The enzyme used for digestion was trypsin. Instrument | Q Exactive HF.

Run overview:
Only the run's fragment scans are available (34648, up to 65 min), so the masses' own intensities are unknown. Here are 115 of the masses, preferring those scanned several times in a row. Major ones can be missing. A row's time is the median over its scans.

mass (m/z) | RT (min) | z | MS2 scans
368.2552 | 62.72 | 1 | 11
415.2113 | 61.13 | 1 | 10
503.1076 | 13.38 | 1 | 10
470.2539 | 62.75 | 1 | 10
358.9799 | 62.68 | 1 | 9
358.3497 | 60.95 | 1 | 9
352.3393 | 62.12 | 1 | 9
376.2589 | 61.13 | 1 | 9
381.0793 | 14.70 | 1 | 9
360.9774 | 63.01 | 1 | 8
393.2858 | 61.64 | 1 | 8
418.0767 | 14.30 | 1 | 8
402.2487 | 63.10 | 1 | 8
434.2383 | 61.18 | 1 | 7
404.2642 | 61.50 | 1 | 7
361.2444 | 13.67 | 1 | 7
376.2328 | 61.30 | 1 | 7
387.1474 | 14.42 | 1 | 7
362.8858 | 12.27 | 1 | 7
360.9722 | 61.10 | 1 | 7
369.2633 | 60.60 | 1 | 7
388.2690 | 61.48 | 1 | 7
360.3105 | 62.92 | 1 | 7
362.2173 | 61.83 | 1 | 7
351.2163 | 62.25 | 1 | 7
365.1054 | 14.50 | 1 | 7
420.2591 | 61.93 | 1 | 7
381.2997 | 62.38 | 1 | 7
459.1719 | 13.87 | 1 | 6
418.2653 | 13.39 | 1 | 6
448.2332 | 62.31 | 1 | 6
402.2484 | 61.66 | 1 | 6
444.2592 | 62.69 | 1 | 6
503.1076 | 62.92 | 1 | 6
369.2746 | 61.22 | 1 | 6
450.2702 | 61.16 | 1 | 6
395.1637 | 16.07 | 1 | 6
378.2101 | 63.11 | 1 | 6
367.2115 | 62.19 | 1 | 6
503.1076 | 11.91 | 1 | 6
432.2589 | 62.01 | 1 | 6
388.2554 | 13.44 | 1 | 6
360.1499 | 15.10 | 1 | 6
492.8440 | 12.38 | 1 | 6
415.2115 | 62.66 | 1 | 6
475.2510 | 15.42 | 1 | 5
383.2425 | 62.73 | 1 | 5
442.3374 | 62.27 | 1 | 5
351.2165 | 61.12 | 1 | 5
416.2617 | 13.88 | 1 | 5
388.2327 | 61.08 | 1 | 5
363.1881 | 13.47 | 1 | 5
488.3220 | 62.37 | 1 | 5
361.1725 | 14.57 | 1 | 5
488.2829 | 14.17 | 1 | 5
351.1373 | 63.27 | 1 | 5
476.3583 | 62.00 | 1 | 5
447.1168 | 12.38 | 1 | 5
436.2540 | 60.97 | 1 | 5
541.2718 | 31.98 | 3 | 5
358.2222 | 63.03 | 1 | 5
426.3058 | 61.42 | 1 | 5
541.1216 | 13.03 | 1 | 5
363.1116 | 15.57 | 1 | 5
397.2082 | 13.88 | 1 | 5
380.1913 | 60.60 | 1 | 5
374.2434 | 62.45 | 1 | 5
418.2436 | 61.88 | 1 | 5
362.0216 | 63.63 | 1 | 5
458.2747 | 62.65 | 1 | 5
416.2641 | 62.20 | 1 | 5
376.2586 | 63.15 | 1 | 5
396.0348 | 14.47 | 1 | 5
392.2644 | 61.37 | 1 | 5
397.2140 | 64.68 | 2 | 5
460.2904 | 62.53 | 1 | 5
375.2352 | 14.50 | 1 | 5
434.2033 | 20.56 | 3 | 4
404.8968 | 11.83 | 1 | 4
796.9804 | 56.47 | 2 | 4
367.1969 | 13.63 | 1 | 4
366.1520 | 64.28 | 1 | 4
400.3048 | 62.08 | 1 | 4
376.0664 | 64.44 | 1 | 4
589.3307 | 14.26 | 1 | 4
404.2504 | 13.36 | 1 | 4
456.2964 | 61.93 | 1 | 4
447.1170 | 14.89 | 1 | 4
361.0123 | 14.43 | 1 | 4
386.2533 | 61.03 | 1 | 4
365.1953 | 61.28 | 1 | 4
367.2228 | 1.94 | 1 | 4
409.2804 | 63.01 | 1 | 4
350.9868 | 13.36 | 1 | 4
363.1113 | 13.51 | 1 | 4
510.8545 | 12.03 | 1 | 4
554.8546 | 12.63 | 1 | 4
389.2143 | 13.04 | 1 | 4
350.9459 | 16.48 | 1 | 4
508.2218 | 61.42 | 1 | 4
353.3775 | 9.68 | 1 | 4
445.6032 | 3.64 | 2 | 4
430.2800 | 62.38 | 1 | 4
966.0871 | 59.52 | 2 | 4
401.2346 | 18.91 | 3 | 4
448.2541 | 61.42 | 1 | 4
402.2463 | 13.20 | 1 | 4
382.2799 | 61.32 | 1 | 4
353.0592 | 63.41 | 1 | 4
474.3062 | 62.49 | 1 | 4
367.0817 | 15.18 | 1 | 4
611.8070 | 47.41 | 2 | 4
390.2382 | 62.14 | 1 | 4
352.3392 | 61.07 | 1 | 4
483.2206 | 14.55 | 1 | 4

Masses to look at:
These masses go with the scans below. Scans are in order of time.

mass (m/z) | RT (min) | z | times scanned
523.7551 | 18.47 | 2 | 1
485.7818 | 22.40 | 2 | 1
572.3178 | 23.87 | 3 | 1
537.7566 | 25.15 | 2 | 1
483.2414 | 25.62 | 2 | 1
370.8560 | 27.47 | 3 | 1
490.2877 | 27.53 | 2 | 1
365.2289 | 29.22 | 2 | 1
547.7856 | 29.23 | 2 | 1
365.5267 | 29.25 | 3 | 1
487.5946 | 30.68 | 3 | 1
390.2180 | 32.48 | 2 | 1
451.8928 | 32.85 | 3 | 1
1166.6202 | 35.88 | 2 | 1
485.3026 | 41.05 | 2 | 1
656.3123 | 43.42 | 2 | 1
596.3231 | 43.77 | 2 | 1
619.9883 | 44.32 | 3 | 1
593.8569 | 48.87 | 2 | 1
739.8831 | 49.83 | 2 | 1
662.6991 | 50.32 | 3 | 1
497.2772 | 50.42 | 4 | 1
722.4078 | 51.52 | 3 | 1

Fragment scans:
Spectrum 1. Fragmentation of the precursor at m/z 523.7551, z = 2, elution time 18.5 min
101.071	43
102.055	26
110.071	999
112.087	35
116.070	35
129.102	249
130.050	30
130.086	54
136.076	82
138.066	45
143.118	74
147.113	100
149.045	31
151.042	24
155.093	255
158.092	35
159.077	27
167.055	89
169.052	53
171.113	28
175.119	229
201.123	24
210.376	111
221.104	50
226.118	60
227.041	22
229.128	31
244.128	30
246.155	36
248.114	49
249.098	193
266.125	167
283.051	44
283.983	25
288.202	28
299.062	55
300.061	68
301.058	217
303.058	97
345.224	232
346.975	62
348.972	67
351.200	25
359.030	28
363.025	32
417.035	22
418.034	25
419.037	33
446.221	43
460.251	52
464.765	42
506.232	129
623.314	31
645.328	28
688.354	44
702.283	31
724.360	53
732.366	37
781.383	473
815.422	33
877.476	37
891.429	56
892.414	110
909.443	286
Fragment matches:
- y1, 175.119
- y2, 246.155
- y3, 345.224
- y4, 460.251
- y5, 623.314
- y6, 724.360
- y7, 781.383
- y8, 909.443
- b2, 266.125
- b6, 702.283
- y1-NH3, 158.092
- y2-NH3, 229.128
- y8-H2O, 891.429
- y8-NH3, 892.414
- y8-H2O++, 446.221
- b2-H2O, 248.114
- b2-NH3, 249.098
- VA-CO internal, 143.118
- GT internal, 159.077
- VA internal, 171.113
- Q immonium, 101.071
- H immonium, 110.071
- R-NH3 immonium, 112.087
- Y immonium, 136.076
Interpretation: HQGTYDVAR (firm, 99%)

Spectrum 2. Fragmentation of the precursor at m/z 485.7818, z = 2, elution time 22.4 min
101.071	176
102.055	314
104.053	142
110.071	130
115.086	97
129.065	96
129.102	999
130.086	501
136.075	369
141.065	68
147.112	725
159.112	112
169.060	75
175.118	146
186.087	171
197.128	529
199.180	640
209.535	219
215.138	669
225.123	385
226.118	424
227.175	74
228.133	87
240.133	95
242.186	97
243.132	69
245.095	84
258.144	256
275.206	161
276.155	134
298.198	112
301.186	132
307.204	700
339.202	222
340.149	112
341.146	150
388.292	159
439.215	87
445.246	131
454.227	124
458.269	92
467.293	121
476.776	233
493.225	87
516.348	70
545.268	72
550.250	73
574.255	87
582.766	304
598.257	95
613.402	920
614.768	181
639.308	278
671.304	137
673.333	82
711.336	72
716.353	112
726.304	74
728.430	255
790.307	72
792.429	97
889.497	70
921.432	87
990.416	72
Fragment matches:
- y1, 147.112
- y2, 275.206
- y3, 388.292
- y4, 516.348
- y5, 613.402
- y5++, 307.204
- y6, 728.430
- b2, 243.132
- y1-H2O, 129.102
- y1-NH3, 130.086
- b2-H2O, 225.123
- b3-H2O, 340.149
- a1, 102.055
- a2, 215.138
- precursor-H2O++, 476.776
- PQL internal, 339.202
- DPQ internal, 341.146
- LDPQ internal, 454.227
- PQLK internal, 467.293
- Q immonium, 101.071
Interpretation: ELDPQLKK (firm, 99%)

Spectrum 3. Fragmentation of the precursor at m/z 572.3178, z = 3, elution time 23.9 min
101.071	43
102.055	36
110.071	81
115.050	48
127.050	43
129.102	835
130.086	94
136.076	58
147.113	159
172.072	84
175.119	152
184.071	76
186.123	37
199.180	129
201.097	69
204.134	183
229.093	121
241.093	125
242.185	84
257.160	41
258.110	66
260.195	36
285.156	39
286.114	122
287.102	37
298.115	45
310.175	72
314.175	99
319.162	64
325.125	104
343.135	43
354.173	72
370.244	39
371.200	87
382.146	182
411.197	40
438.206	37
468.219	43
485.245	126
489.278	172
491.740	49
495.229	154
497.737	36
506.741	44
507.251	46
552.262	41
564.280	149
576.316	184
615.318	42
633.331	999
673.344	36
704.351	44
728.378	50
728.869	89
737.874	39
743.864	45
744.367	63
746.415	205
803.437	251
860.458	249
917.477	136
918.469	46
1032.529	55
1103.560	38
Fragment matches:
- y1, 147.113
- y2, 204.134
- y3, 319.162
- y6, 704.351
- y10, 1032.529
- y11, 1103.560
- y13++, 673.344
- b2, 242.185
- b3, 370.244
- y1-H2O, 129.102
- y1-NH3, 130.086
- y2-H2O, 186.123
- y14-H2O++, 728.378
- y14-NH3++, 728.869
- Q immonium, 101.071
- E immonium, 102.055
Interpretation: LKQELASGALKQEN[Deamidated]GK (good, 90%)

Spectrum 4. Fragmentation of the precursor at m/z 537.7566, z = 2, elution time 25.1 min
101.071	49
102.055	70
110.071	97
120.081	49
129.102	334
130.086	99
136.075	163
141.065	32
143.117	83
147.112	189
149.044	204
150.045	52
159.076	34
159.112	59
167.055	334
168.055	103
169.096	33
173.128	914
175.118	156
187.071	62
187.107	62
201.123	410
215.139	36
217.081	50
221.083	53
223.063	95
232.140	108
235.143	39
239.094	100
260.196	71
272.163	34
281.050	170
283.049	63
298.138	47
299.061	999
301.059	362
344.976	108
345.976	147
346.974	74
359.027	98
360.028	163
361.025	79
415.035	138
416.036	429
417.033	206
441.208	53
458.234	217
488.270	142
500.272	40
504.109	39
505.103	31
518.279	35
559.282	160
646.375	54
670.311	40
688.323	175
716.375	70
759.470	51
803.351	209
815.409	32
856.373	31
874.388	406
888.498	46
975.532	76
Fragment matches:
- y1, 175.118
- y2, 232.140
- y4, 458.234
- y5, 559.282
- y6, 688.323
- y7, 803.351
- y8, 874.388
- b2, 201.123
- b3, 272.163
- y4-NH3, 441.208
- y6-H2O, 670.311
- y8-H2O, 856.373
- a2, 173.128
- E immonium, 102.055
Interpretation: SLADETPEGR (firm, 99%)

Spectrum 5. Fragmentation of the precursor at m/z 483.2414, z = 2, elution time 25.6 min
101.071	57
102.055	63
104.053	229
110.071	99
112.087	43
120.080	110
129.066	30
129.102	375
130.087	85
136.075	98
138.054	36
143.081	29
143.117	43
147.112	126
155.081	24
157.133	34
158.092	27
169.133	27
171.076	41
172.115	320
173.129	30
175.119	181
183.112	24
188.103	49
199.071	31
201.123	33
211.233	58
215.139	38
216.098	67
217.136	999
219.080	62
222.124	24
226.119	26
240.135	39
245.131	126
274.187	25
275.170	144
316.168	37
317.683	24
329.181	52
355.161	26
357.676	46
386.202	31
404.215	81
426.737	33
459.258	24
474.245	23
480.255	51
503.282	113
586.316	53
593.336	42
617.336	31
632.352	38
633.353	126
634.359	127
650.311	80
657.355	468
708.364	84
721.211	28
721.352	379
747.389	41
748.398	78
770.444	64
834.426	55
Fragment matches:
- y1, 147.112
- y3, 275.170
- y4, 404.215
- y5, 503.282
- y6, 650.311
- y7, 721.352
- b2, 245.131
- b3, 316.168
- y1-H2O, 129.102
- y1-NH3, 130.087
- y2-NH3, 201.123
- y4-H2O, 386.202
- y6-CH4SO, 586.316
- y7-CH4SO, 657.355
- y8-CH4SO, 770.444
- a2, 217.136
- GA-CO internal, 101.071
- GA internal, 129.066
- AM[Oxidation] internal, 219.080
- E immonium, 102.055
- M immonium, 104.053
Interpretation: MIAM[Oxidation]VEGAK (firm, 99%)

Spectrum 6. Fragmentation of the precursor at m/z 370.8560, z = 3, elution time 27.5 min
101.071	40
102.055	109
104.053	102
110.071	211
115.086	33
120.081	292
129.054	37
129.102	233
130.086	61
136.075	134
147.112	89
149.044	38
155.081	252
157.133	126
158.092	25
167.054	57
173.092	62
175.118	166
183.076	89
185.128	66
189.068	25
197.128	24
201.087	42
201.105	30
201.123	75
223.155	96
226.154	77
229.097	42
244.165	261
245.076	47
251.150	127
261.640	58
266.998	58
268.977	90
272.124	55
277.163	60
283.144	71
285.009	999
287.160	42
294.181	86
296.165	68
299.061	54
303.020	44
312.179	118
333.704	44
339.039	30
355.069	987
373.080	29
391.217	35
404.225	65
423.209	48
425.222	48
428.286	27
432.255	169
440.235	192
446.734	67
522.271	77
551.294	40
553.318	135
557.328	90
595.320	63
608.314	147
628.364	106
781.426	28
Fragment matches:
- y1, 175.118
- y2, 312.179
- y3, 440.235
- y4, 553.318
- y4++, 277.163
- y5++, 333.704
- y6, 781.426
- y6++, 391.217
- b2, 201.087
- y1-NH3, 158.092
- y3-NH3, 423.209
- y7-H2O++, 446.734
- b2-H2O, 183.076
- a1, 102.055
- a2, 173.092
- Q immonium, 101.071
- H immonium, 110.071
Interpretation: EAEDLLQHR (firm, 99%)

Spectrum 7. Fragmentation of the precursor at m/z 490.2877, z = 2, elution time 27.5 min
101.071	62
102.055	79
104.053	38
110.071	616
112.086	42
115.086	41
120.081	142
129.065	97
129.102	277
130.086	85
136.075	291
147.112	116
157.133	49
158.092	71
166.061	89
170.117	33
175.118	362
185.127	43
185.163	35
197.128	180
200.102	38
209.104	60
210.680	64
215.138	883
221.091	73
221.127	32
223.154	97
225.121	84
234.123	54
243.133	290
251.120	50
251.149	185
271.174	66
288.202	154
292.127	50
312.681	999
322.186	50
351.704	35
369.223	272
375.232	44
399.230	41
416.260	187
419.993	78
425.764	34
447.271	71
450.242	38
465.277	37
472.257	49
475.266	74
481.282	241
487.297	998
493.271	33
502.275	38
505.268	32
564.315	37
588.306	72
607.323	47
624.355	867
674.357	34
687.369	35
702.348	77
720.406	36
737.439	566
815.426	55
Fragment matches:
- y1, 175.118
- y2, 288.202
- y3, 416.260
- y4, 487.297
- y5, 624.355
- y5++, 312.681
- y6, 737.439
- y6++, 369.223
- y7++, 425.764
- b2, 243.133
- b4, 493.271
- b5, 564.315
- y1-NH3, 158.092
- y2-NH3, 271.174
- y3-NH3, 399.230
- y5-NH3, 607.323
- y6-NH3, 720.406
- b2-H2O, 225.121
- b4-H2O, 475.266
- b6-H2O, 674.357
- a1, 102.055
- a2, 215.138
- a4, 465.277
- precursor-H2O++, 481.282
- AQ internal, 200.102
- HA internal, 209.104
- LH-CO internal, 223.154
- LH internal, 251.149
- LHA internal, 322.186
- LHAQ internal, 450.242
- Q immonium, 101.071
- H immonium, 110.071
- R-NH3 immonium, 112.086
Interpretation: EILHAQLR (firm, 99%)

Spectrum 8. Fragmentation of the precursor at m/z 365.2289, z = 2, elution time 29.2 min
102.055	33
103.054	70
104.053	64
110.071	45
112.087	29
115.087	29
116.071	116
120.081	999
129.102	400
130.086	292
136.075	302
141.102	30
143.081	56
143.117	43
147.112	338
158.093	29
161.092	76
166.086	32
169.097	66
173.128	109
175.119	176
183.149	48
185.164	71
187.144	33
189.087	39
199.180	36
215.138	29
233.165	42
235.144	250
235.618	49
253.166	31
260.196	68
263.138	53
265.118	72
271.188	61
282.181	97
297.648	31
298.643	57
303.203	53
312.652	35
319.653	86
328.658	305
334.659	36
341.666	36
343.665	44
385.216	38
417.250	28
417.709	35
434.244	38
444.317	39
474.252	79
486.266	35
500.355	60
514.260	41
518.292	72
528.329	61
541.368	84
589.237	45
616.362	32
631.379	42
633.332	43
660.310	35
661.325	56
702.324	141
Fragment matches:
- y1, 147.112
- y2, 260.196
- y4, 444.317
- y5, 541.368
- y5++, 271.188
- b2, 189.087
- y1-H2O, 129.102
- y1-NH3, 130.086
- a2, 161.092
Interpretation: STPALLK (fair, 80%) / STPAILK (speculative, 5%)
The sequence fits with Ile and with Leu.

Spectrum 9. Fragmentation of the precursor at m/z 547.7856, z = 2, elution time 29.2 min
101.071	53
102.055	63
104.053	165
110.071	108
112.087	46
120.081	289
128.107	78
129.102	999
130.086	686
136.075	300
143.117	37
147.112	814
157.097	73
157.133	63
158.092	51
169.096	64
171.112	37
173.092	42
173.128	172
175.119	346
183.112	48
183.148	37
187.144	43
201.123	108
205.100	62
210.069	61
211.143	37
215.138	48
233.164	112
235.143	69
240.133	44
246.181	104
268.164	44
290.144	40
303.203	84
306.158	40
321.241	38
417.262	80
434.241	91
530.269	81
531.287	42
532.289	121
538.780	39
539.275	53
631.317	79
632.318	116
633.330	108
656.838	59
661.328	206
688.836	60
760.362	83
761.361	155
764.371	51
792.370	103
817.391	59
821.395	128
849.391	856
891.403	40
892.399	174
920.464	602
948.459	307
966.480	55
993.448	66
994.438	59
Fragment matches:
- y1, 147.112
- y2, 246.181
- y3, 303.203
- y4, 434.241
- b3, 417.262
- b4, 532.289
- b5, 661.328
- b6, 792.370
- b7, 849.391
- b8, 948.459
- y1-H2O, 129.102
- y1-NH3, 130.086
- y7-NH3, 817.391
- a2, 233.164
- a5, 633.330
- a6, 764.371
- a7, 821.395
- a8, 920.464
- precursor-H2O++, 538.780
- precursor-NH3++, 539.275
- GV internal, 157.097
- E immonium, 102.055
- M immonium, 104.053
- R-NH3 immonium, 112.087
- F immonium, 120.081
Interpretation: FLRDEMGVK (firm, 99%)

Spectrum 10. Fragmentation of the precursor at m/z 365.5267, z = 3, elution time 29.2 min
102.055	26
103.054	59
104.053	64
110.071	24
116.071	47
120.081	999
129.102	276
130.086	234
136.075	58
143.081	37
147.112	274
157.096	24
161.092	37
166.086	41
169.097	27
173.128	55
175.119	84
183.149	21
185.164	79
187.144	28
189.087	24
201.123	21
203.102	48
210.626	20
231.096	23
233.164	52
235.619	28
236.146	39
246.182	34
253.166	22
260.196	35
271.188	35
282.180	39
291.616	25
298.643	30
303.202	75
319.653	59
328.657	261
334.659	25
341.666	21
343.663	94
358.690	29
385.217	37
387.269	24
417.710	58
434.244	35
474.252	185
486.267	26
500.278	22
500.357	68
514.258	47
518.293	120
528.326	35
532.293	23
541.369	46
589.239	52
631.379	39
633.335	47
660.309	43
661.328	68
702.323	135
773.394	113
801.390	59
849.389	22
The same neutral mass as scan 9, at another charge and at about the same time. Shared peaks include scan 9's b4, b5, b7, y1, y2, y3 and y4.
Fragment matches:
- y1, 147.112
- y2, 246.182
- y3, 303.202
- y4, 434.244
- y7++, 417.710
- y8++, 474.252
- b4, 532.293
- b5, 661.328
- b7, 849.389
- y1-H2O, 129.102
- y1-NH3, 130.086
- a2, 233.164
- a5, 633.335
- GV internal, 157.096
- LRD internal, 385.217
- LRDE internal, 514.258
- E immonium, 102.055
- M immonium, 104.053
- F immonium, 120.081
Interpretation: FLRDEMGVK (firm, 99%)

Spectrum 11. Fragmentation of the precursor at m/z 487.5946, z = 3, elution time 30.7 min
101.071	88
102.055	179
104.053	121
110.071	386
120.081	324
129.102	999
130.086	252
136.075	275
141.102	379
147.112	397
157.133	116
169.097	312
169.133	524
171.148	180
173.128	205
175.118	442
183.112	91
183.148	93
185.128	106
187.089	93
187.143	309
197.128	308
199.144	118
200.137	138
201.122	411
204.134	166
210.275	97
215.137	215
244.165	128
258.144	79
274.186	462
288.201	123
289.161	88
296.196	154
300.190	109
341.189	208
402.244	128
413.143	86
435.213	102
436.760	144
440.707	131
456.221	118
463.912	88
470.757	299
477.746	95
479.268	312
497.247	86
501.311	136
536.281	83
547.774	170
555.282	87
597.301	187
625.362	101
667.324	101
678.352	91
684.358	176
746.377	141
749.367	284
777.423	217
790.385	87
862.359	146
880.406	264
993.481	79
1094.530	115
Fragment matches:
- y1, 147.112
- y2, 204.134
- y3, 341.189
- y4, 456.221
- y5, 555.282
- y7, 749.367
- y8, 880.406
- y8++, 440.707
- y9, 993.481
- y9++, 497.247
- y10, 1094.530
- y10++, 547.774
- y11++, 597.301
- y13+++, 463.912
- b2, 169.097
- y1-H2O, 129.102
- y1-NH3, 130.086
- a2, 141.102
- PVV internal, 296.196
- VVT internal, 300.190
- M immonium, 104.053
- H immonium, 110.071
Interpretation: APVVTIMGHVDHGK (firm, 99%)

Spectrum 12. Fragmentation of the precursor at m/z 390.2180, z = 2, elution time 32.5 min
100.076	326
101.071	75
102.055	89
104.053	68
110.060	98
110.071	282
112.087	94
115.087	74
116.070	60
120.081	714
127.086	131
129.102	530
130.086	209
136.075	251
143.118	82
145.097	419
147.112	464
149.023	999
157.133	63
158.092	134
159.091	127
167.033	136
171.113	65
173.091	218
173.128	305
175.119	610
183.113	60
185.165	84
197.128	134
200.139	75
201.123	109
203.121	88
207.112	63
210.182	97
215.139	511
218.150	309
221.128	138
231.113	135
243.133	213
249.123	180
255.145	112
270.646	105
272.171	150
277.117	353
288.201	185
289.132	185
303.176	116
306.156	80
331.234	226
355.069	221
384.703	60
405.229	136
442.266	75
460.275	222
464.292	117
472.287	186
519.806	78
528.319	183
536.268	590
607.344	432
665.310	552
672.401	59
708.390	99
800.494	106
Fragment matches:
- y1, 147.112
- y2, 218.150
- y3, 331.234
- y4, 460.275
- y5, 607.344
- y6, 708.390
- b2, 173.091
- y1-H2O, 129.102
- y1-NH3, 130.086
- y2-H2O, 200.139
- y2-NH3, 201.123
- y4-H2O, 442.266
- a2, 145.097
- E immonium, 102.055
- F immonium, 120.081
Interpretation: ATFELAK (firm, 99%)

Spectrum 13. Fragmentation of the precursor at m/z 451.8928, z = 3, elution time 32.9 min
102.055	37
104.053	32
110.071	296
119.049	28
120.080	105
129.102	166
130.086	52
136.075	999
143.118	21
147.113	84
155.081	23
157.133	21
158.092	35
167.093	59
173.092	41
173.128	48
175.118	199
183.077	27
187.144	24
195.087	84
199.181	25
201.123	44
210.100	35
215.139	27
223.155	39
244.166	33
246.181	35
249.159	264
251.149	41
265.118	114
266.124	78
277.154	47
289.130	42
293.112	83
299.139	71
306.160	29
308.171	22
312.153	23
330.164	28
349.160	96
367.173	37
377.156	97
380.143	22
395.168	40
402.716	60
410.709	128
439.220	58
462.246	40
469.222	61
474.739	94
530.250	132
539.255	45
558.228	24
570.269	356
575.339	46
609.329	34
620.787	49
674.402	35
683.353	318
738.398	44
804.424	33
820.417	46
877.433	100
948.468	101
Fragment matches:
- y1, 175.118
- y2, 306.160
- y3, 469.222
- y4, 570.269
- y5, 683.353
- y6, 820.417
- y6++, 410.709
- y7, 877.433
- y7++, 439.220
- y8, 948.468
- y8++, 474.739
- y9++, 539.255
- y10++, 620.787
- b2, 277.154
- y1-NH3, 158.092
- y2-NH3, 289.130
- y9-H2O++, 530.250
- a2, 249.159
- GH-CO internal, 167.093
- IT-CO internal, 187.144
- GH internal, 195.087
- IT internal, 215.139
- HI-CO internal, 223.155
- HI internal, 251.149
- TY internal, 265.118
- AGH internal, 266.124
- YE internal, 293.112
- GHI internal, 308.171
- EAGH internal, 395.168
- E immonium, 102.055
- M immonium, 104.053
- H immonium, 110.071
- Y immonium, 136.075
Interpretation: LYEAGHITYMR (firm, 99%)

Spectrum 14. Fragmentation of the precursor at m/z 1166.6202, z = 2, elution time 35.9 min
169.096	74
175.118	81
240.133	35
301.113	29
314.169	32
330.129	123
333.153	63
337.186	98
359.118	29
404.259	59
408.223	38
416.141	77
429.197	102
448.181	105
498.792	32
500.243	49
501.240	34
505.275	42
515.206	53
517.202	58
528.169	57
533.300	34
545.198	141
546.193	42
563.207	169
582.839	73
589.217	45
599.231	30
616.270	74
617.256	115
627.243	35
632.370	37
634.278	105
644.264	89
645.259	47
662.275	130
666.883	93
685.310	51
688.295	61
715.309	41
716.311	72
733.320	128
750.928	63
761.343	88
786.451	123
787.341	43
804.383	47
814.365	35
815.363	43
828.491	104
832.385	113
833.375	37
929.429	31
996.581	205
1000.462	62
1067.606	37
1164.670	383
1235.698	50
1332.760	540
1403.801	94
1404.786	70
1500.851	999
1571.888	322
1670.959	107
Fragment matches:
- y1, 175.118
- y3, 404.259
- y4, 533.300
- y5, 632.370
- y7, 828.491
- y9, 996.581
- y10, 1067.606
- y11, 1164.670
- y11++, 582.839
- y12, 1235.698
- y13, 1332.760
- y13++, 666.883
- y14, 1403.801
- y15, 1500.851
- y15++, 750.928
- y16, 1571.888
- y16++, 786.451
- y17, 1670.959
- b3, 333.153
- b4, 448.181
- b5, 563.207
- b6, 662.275
- b7, 761.343
- b8, 832.385
- b9, 929.429
- b10, 1000.462
- b5-H2O, 545.198
- b6-H2O, 644.264
- b8-H2O, 814.365
- a6, 634.278
- a8, 804.383
- AP internal, 169.096
- APA internal, 240.133
- GQD internal, 301.113
- DVV internal, 314.169
- DDV internal, 330.129
- APAP internal, 337.186
- QDD internal, 359.118
- GQDD internal, 416.141
- DDVV internal, 429.197
- PAPAPA internal, 505.275
Interpretation: FGQDDVVAPAPAPAPAPVVETKR (firm, 99%)

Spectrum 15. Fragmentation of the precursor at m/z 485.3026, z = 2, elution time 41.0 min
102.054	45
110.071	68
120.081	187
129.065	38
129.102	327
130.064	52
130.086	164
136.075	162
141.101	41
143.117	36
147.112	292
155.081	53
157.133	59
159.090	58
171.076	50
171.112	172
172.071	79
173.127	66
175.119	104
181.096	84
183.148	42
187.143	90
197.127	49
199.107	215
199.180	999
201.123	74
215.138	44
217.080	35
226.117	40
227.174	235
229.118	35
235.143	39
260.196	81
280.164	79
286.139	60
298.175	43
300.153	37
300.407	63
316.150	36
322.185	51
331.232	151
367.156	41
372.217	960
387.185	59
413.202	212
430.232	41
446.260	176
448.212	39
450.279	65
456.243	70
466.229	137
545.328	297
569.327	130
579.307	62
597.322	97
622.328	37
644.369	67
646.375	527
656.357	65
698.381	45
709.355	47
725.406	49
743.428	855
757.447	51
Fragment matches:
- y1, 147.112
- y2, 260.196
- y3, 331.232
- y4, 446.260
- y5, 545.328
- y6, 646.375
- y7, 743.428
- y7++, 372.217
- b2, 227.174
- y1-H2O, 129.102
- y1-NH3, 130.086
- a2, 199.180
- PT-CO internal, 171.112
- TV-CO internal, 173.127
- PT-H2O internal, 181.096
- PT internal, 199.107
- TV internal, 201.123
- PTV-H2O internal, 280.164
- VDA internal, 286.139
- PTV internal, 298.175
- DAL internal, 300.153
- TVD internal, 316.150
- TVDA internal, 387.185
- PTVD internal, 413.202
- PTVDAL internal, 597.322
Interpretation: LLPTVDALK (firm, 99%)

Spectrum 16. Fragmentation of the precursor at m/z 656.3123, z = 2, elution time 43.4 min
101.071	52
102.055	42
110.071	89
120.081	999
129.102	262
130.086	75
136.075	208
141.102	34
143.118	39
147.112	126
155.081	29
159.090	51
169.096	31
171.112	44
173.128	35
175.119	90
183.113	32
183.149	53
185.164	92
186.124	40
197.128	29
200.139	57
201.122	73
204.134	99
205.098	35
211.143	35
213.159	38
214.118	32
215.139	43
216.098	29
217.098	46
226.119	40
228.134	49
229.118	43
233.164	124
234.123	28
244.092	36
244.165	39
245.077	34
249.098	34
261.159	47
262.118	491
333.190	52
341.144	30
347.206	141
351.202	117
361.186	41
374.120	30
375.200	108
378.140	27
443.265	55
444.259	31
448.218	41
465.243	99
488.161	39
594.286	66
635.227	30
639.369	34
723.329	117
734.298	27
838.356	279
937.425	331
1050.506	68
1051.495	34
Fragment matches:
- y1, 147.112
- y2, 204.134
- y3, 351.202
- y4, 465.243
- y5, 594.286
- y6, 723.329
- y7, 838.356
- y8, 937.425
- y9, 1050.506
- b3, 262.118
- b4, 375.200
- y1-H2O, 129.102
- y1-NH3, 130.086
- y2-H2O, 186.124
- y3-H2O, 333.190
- y4-NH3, 448.218
- a3, 234.123
- a4, 347.206
- IV-CO internal, 185.164
- GF internal, 205.098
- IV internal, 213.159
- EN-CO internal, 216.098
- FI-CO internal, 233.164
- EN internal, 244.092
- DE internal, 245.077
- FI internal, 261.159
- DEE internal, 374.120
- DEEN internal, 488.161
- E immonium, 102.055
- F immonium, 120.081
Interpretation: GGFIVDEENFGK (firm, 99%)

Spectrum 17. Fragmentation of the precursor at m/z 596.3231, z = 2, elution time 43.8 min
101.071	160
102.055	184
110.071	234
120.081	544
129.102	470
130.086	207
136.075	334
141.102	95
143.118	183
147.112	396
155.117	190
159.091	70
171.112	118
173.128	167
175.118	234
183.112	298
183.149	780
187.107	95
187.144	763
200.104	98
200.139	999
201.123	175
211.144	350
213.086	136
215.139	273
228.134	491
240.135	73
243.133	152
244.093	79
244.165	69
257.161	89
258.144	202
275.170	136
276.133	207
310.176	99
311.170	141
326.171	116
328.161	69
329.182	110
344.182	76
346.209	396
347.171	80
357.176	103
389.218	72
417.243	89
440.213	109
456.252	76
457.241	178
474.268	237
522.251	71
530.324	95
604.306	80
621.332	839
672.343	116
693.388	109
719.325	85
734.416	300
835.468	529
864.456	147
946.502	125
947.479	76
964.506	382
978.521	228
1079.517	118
Fragment matches: no assignments
Interpretation: unknown

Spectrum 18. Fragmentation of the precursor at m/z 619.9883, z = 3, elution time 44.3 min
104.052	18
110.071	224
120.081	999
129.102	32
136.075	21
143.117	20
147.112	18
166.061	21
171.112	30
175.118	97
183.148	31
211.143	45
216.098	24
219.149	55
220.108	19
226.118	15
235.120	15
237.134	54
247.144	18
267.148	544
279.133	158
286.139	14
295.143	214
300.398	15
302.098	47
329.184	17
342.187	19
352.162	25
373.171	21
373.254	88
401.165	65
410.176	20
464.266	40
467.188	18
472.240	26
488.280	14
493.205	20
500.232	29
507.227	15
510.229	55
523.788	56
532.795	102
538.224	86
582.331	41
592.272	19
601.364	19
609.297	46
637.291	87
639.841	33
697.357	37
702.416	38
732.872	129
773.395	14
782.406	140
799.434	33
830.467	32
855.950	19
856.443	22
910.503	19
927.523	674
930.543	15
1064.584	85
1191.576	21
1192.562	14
Fragment matches:
- y1, 175.118
- y3, 373.254
- y4, 488.280
- y5, 601.364
- y6, 702.416
- y7, 830.467
- y8, 927.523
- y8++, 464.266
- y9, 1064.584
- y9++, 532.795
- y10++, 582.331
- y11++, 639.841
- y12++, 697.357
- y13++, 732.872
- y14++, 782.406
- b2, 295.143
- y8-NH3, 910.503
- y9-H2O++, 523.788
- y14-H2O++, 773.395
- a2, 267.148
- VA-CO internal, 143.117
- VA internal, 171.112
- FV-CO internal, 219.149
- PQ internal, 226.118
- HP internal, 235.120
- VH internal, 237.134
- FV internal, 247.144
- VAD internal, 286.139
- ADD internal, 302.098
- DVH internal, 352.162
- VADD internal, 401.165
- DDVH internal, 467.188
- H immonium, 110.071
- F immonium, 120.081
Interpretation: FFVADDVHPQTLDVVR (firm, 99%)

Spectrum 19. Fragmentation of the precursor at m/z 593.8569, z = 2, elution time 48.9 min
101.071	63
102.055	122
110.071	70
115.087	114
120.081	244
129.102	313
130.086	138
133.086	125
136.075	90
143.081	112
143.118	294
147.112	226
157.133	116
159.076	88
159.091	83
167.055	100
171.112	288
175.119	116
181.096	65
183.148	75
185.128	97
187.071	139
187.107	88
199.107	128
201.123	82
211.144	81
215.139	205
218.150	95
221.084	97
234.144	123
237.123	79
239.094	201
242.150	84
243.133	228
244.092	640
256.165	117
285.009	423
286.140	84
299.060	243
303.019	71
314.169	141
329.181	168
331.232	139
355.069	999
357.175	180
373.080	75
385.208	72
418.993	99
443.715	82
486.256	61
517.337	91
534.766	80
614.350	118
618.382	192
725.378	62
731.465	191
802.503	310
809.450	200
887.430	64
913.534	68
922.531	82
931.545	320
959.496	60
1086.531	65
Fragment matches: no assignments
Interpretation: no reliable match

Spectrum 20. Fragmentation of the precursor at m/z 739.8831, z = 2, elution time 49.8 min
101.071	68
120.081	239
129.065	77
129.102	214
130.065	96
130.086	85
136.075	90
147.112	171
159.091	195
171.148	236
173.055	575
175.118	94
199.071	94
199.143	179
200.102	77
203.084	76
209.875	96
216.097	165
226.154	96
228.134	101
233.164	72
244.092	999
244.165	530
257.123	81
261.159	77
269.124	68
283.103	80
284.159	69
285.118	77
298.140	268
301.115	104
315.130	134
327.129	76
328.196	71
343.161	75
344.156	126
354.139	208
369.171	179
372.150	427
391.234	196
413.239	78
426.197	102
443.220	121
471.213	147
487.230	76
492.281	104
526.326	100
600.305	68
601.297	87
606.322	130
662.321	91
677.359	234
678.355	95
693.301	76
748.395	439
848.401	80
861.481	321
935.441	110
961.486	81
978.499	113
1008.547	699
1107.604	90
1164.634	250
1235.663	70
Fragment matches:
- y1, 147.112
- y2, 244.165
- y3, 391.234
- y4, 492.281
- y5, 606.322
- y6, 677.359
- y7, 748.395
- y8, 861.481
- y9, 1008.547
- y11, 1164.634
- y12, 1235.663
- b2, 173.055
- b3, 244.092
- b4, 315.130
- b5, 372.150
- b6, 471.213
- y1-H2O, 129.102
- y1-NH3, 130.086
- y2-H2O, 226.154
- b5-H2O, 354.139
- a3, 216.097
- a5, 344.156
- a6, 443.220
- GA-CO internal, 101.071
- GA internal, 129.065
- GAA internal, 200.102
- AGV internal, 228.134
- FL-CO internal, 233.164
- AAN internal, 257.123
- FL internal, 261.159
- F immonium, 120.081
Interpretation: DGAAGVFLAANTFPK (firm, 99%)

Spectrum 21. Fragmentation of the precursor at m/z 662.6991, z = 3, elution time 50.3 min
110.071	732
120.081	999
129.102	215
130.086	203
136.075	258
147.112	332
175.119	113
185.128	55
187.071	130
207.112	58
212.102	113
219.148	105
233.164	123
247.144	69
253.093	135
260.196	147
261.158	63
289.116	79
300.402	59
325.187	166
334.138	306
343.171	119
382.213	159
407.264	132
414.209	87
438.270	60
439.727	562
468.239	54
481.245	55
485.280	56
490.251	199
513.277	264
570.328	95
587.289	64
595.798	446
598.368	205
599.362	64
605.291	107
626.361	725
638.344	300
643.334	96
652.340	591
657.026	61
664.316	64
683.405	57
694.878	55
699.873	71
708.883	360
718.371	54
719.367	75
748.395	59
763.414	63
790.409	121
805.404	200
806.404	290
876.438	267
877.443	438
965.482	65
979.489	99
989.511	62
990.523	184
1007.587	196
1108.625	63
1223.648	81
Fragment matches:
- y1, 147.112
- y2, 260.196
- y3, 407.264
- y4, 570.328
- y5, 683.405
- y8, 1007.587
- b3, 343.171
- b4, 414.209
- b5, 513.277
- b6, 626.361
- b7, 763.414
- b7++, 382.213
- b8++, 439.727
- b9, 979.489
- b9++, 490.251
- b11++, 595.798
- b12++, 652.340
- b13++, 708.883
- b14++, 790.409
- y1-H2O, 129.102
- y1-NH3, 130.086
- b9-H2O++, 481.245
- b11-NH3++, 587.289
- b12-H2O++, 643.334
- b13-H2O++, 699.873
- a5, 485.280
- a6, 598.368
- precursor-NH3+++, 657.026
- PN internal, 212.102
- FI-CO internal, 233.164
- HD internal, 253.093
- FI internal, 261.158
- PNI internal, 325.187
- PNIL internal, 438.270
- H immonium, 110.071
- F immonium, 120.081
- Y immonium, 136.075
Interpretation: RADAVLHDTPNILYFIK (firm, 99%)
Probable co-eluting peptide: DAFLASLTEAER (2+, m/z 661.83): y1 175.119, b2 187.071, b3 334.138, b6 605.291, b7 718.371, y7 805.404, y8 876.438

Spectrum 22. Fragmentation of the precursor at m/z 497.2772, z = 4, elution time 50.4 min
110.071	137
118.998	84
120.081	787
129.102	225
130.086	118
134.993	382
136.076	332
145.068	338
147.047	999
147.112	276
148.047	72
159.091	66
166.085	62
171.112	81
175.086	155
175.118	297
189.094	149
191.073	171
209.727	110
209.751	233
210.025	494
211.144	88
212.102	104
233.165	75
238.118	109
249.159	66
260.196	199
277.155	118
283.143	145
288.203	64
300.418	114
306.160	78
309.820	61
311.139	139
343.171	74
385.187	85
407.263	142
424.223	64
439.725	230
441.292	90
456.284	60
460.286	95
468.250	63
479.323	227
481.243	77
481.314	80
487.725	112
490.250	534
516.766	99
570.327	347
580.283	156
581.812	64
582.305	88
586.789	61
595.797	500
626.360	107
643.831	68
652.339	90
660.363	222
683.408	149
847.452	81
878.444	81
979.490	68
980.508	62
The same neutral mass as scan 21, at another charge and at about the same time. The peaks in common include that scan's b9++, b11++, b12++, y1, y2, y3, y4 and y5.
Fragment matches:
- y1, 147.112
- y2, 260.196
- y3, 407.263
- y4, 570.327
- y5, 683.408
- b3, 343.171
- b6, 626.360
- b8, 878.444
- b8++, 439.725
- b9, 979.490
- b9++, 490.250
- b11++, 595.797
- b12++, 652.339
- y1-H2O, 129.102
- y1-NH3, 130.086
- y4-NH3++, 277.155
- b9-H2O++, 481.243
- b11-H2O++, 586.789
- b12-NH3++, 643.831
- AV internal, 171.112
- PN internal, 212.102
- YF-CO internal, 283.143
- YF internal, 311.139
- LYF internal, 424.223
- H immonium, 110.071
- F immonium, 120.081
- Y immonium, 136.076
Interpretation: RADAVLHDTPNILYFIK (firm, 99%)

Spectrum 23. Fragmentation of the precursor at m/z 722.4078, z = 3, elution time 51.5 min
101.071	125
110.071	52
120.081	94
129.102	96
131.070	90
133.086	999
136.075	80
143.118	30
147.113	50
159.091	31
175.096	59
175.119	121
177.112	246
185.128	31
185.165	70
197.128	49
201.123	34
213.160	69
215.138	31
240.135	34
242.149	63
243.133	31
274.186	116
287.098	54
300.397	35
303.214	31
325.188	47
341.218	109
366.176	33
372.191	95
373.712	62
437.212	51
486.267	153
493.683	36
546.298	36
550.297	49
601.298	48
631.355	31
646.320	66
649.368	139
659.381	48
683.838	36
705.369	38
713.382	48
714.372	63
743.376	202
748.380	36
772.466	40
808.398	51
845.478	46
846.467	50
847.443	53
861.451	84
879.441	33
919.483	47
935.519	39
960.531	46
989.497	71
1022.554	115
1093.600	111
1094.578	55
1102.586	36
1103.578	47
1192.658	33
Fragment matches:
- y1, 175.119
- y2, 303.214
- y4, 546.298
- y5, 659.381
- y6, 772.466
- y7, 935.519
- y8, 1022.554
- y9, 1093.600
- y10, 1192.658
- b3, 366.176
- b4, 437.212
- b5, 550.297
- b6, 649.368
- b6++, 325.188
- b7++, 373.712
- b8, 845.478
- y17-NH3++, 960.531
- b6-H2O, 631.355
- a2, 201.123
- Q immonium, 101.071
- H immonium, 110.071
- Y immonium, 136.075
Interpretation: EVHAIVPVQVASYLLNEKR (firm, 98%)
Probable co-eluting peptide: VLQLQFIDPDVR (2+, m/z 721.90): b2 213.160, y2 274.186, b3 341.218, y4 486.267, y6 714.372, y8 989.497, y9 1102.586

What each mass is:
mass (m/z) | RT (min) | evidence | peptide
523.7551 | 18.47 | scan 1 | HQGTYDVAR
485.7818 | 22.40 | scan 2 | ELDPQLKK
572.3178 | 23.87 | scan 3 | LKQELASGALKQEN[Deamidated]GK
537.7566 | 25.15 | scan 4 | SLADETPEGR
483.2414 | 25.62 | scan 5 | MIAM[Oxidation]VEGAK
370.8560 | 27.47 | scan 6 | EAEDLLQHR
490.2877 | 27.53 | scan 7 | EILHAQLR
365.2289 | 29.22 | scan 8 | STPALLK (I or L uncertain)
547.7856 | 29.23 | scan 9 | FLRDEMGVK
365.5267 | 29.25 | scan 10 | FLRDEMGVK
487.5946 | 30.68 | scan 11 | APVVTIMGHVDHGK
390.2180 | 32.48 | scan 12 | ATFELAK
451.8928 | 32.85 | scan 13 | LYEAGHITYMR
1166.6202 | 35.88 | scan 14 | FGQDDVVAPAPAPAPAPVVETKR
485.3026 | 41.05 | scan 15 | LLPTVDALK
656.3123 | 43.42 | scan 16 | GGFIVDEENFGK
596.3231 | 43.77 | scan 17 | unknown
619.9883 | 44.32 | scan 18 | FFVADDVHPQTLDVVR
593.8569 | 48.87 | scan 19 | unknown
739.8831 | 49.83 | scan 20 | DGAAGVFLAANTFPK
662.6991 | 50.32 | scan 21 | RADAVLHDTPNILYFIK
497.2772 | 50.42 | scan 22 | RADAVLHDTPNILYFIK
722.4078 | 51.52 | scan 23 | EVHAIVPVQVASYLLNEKR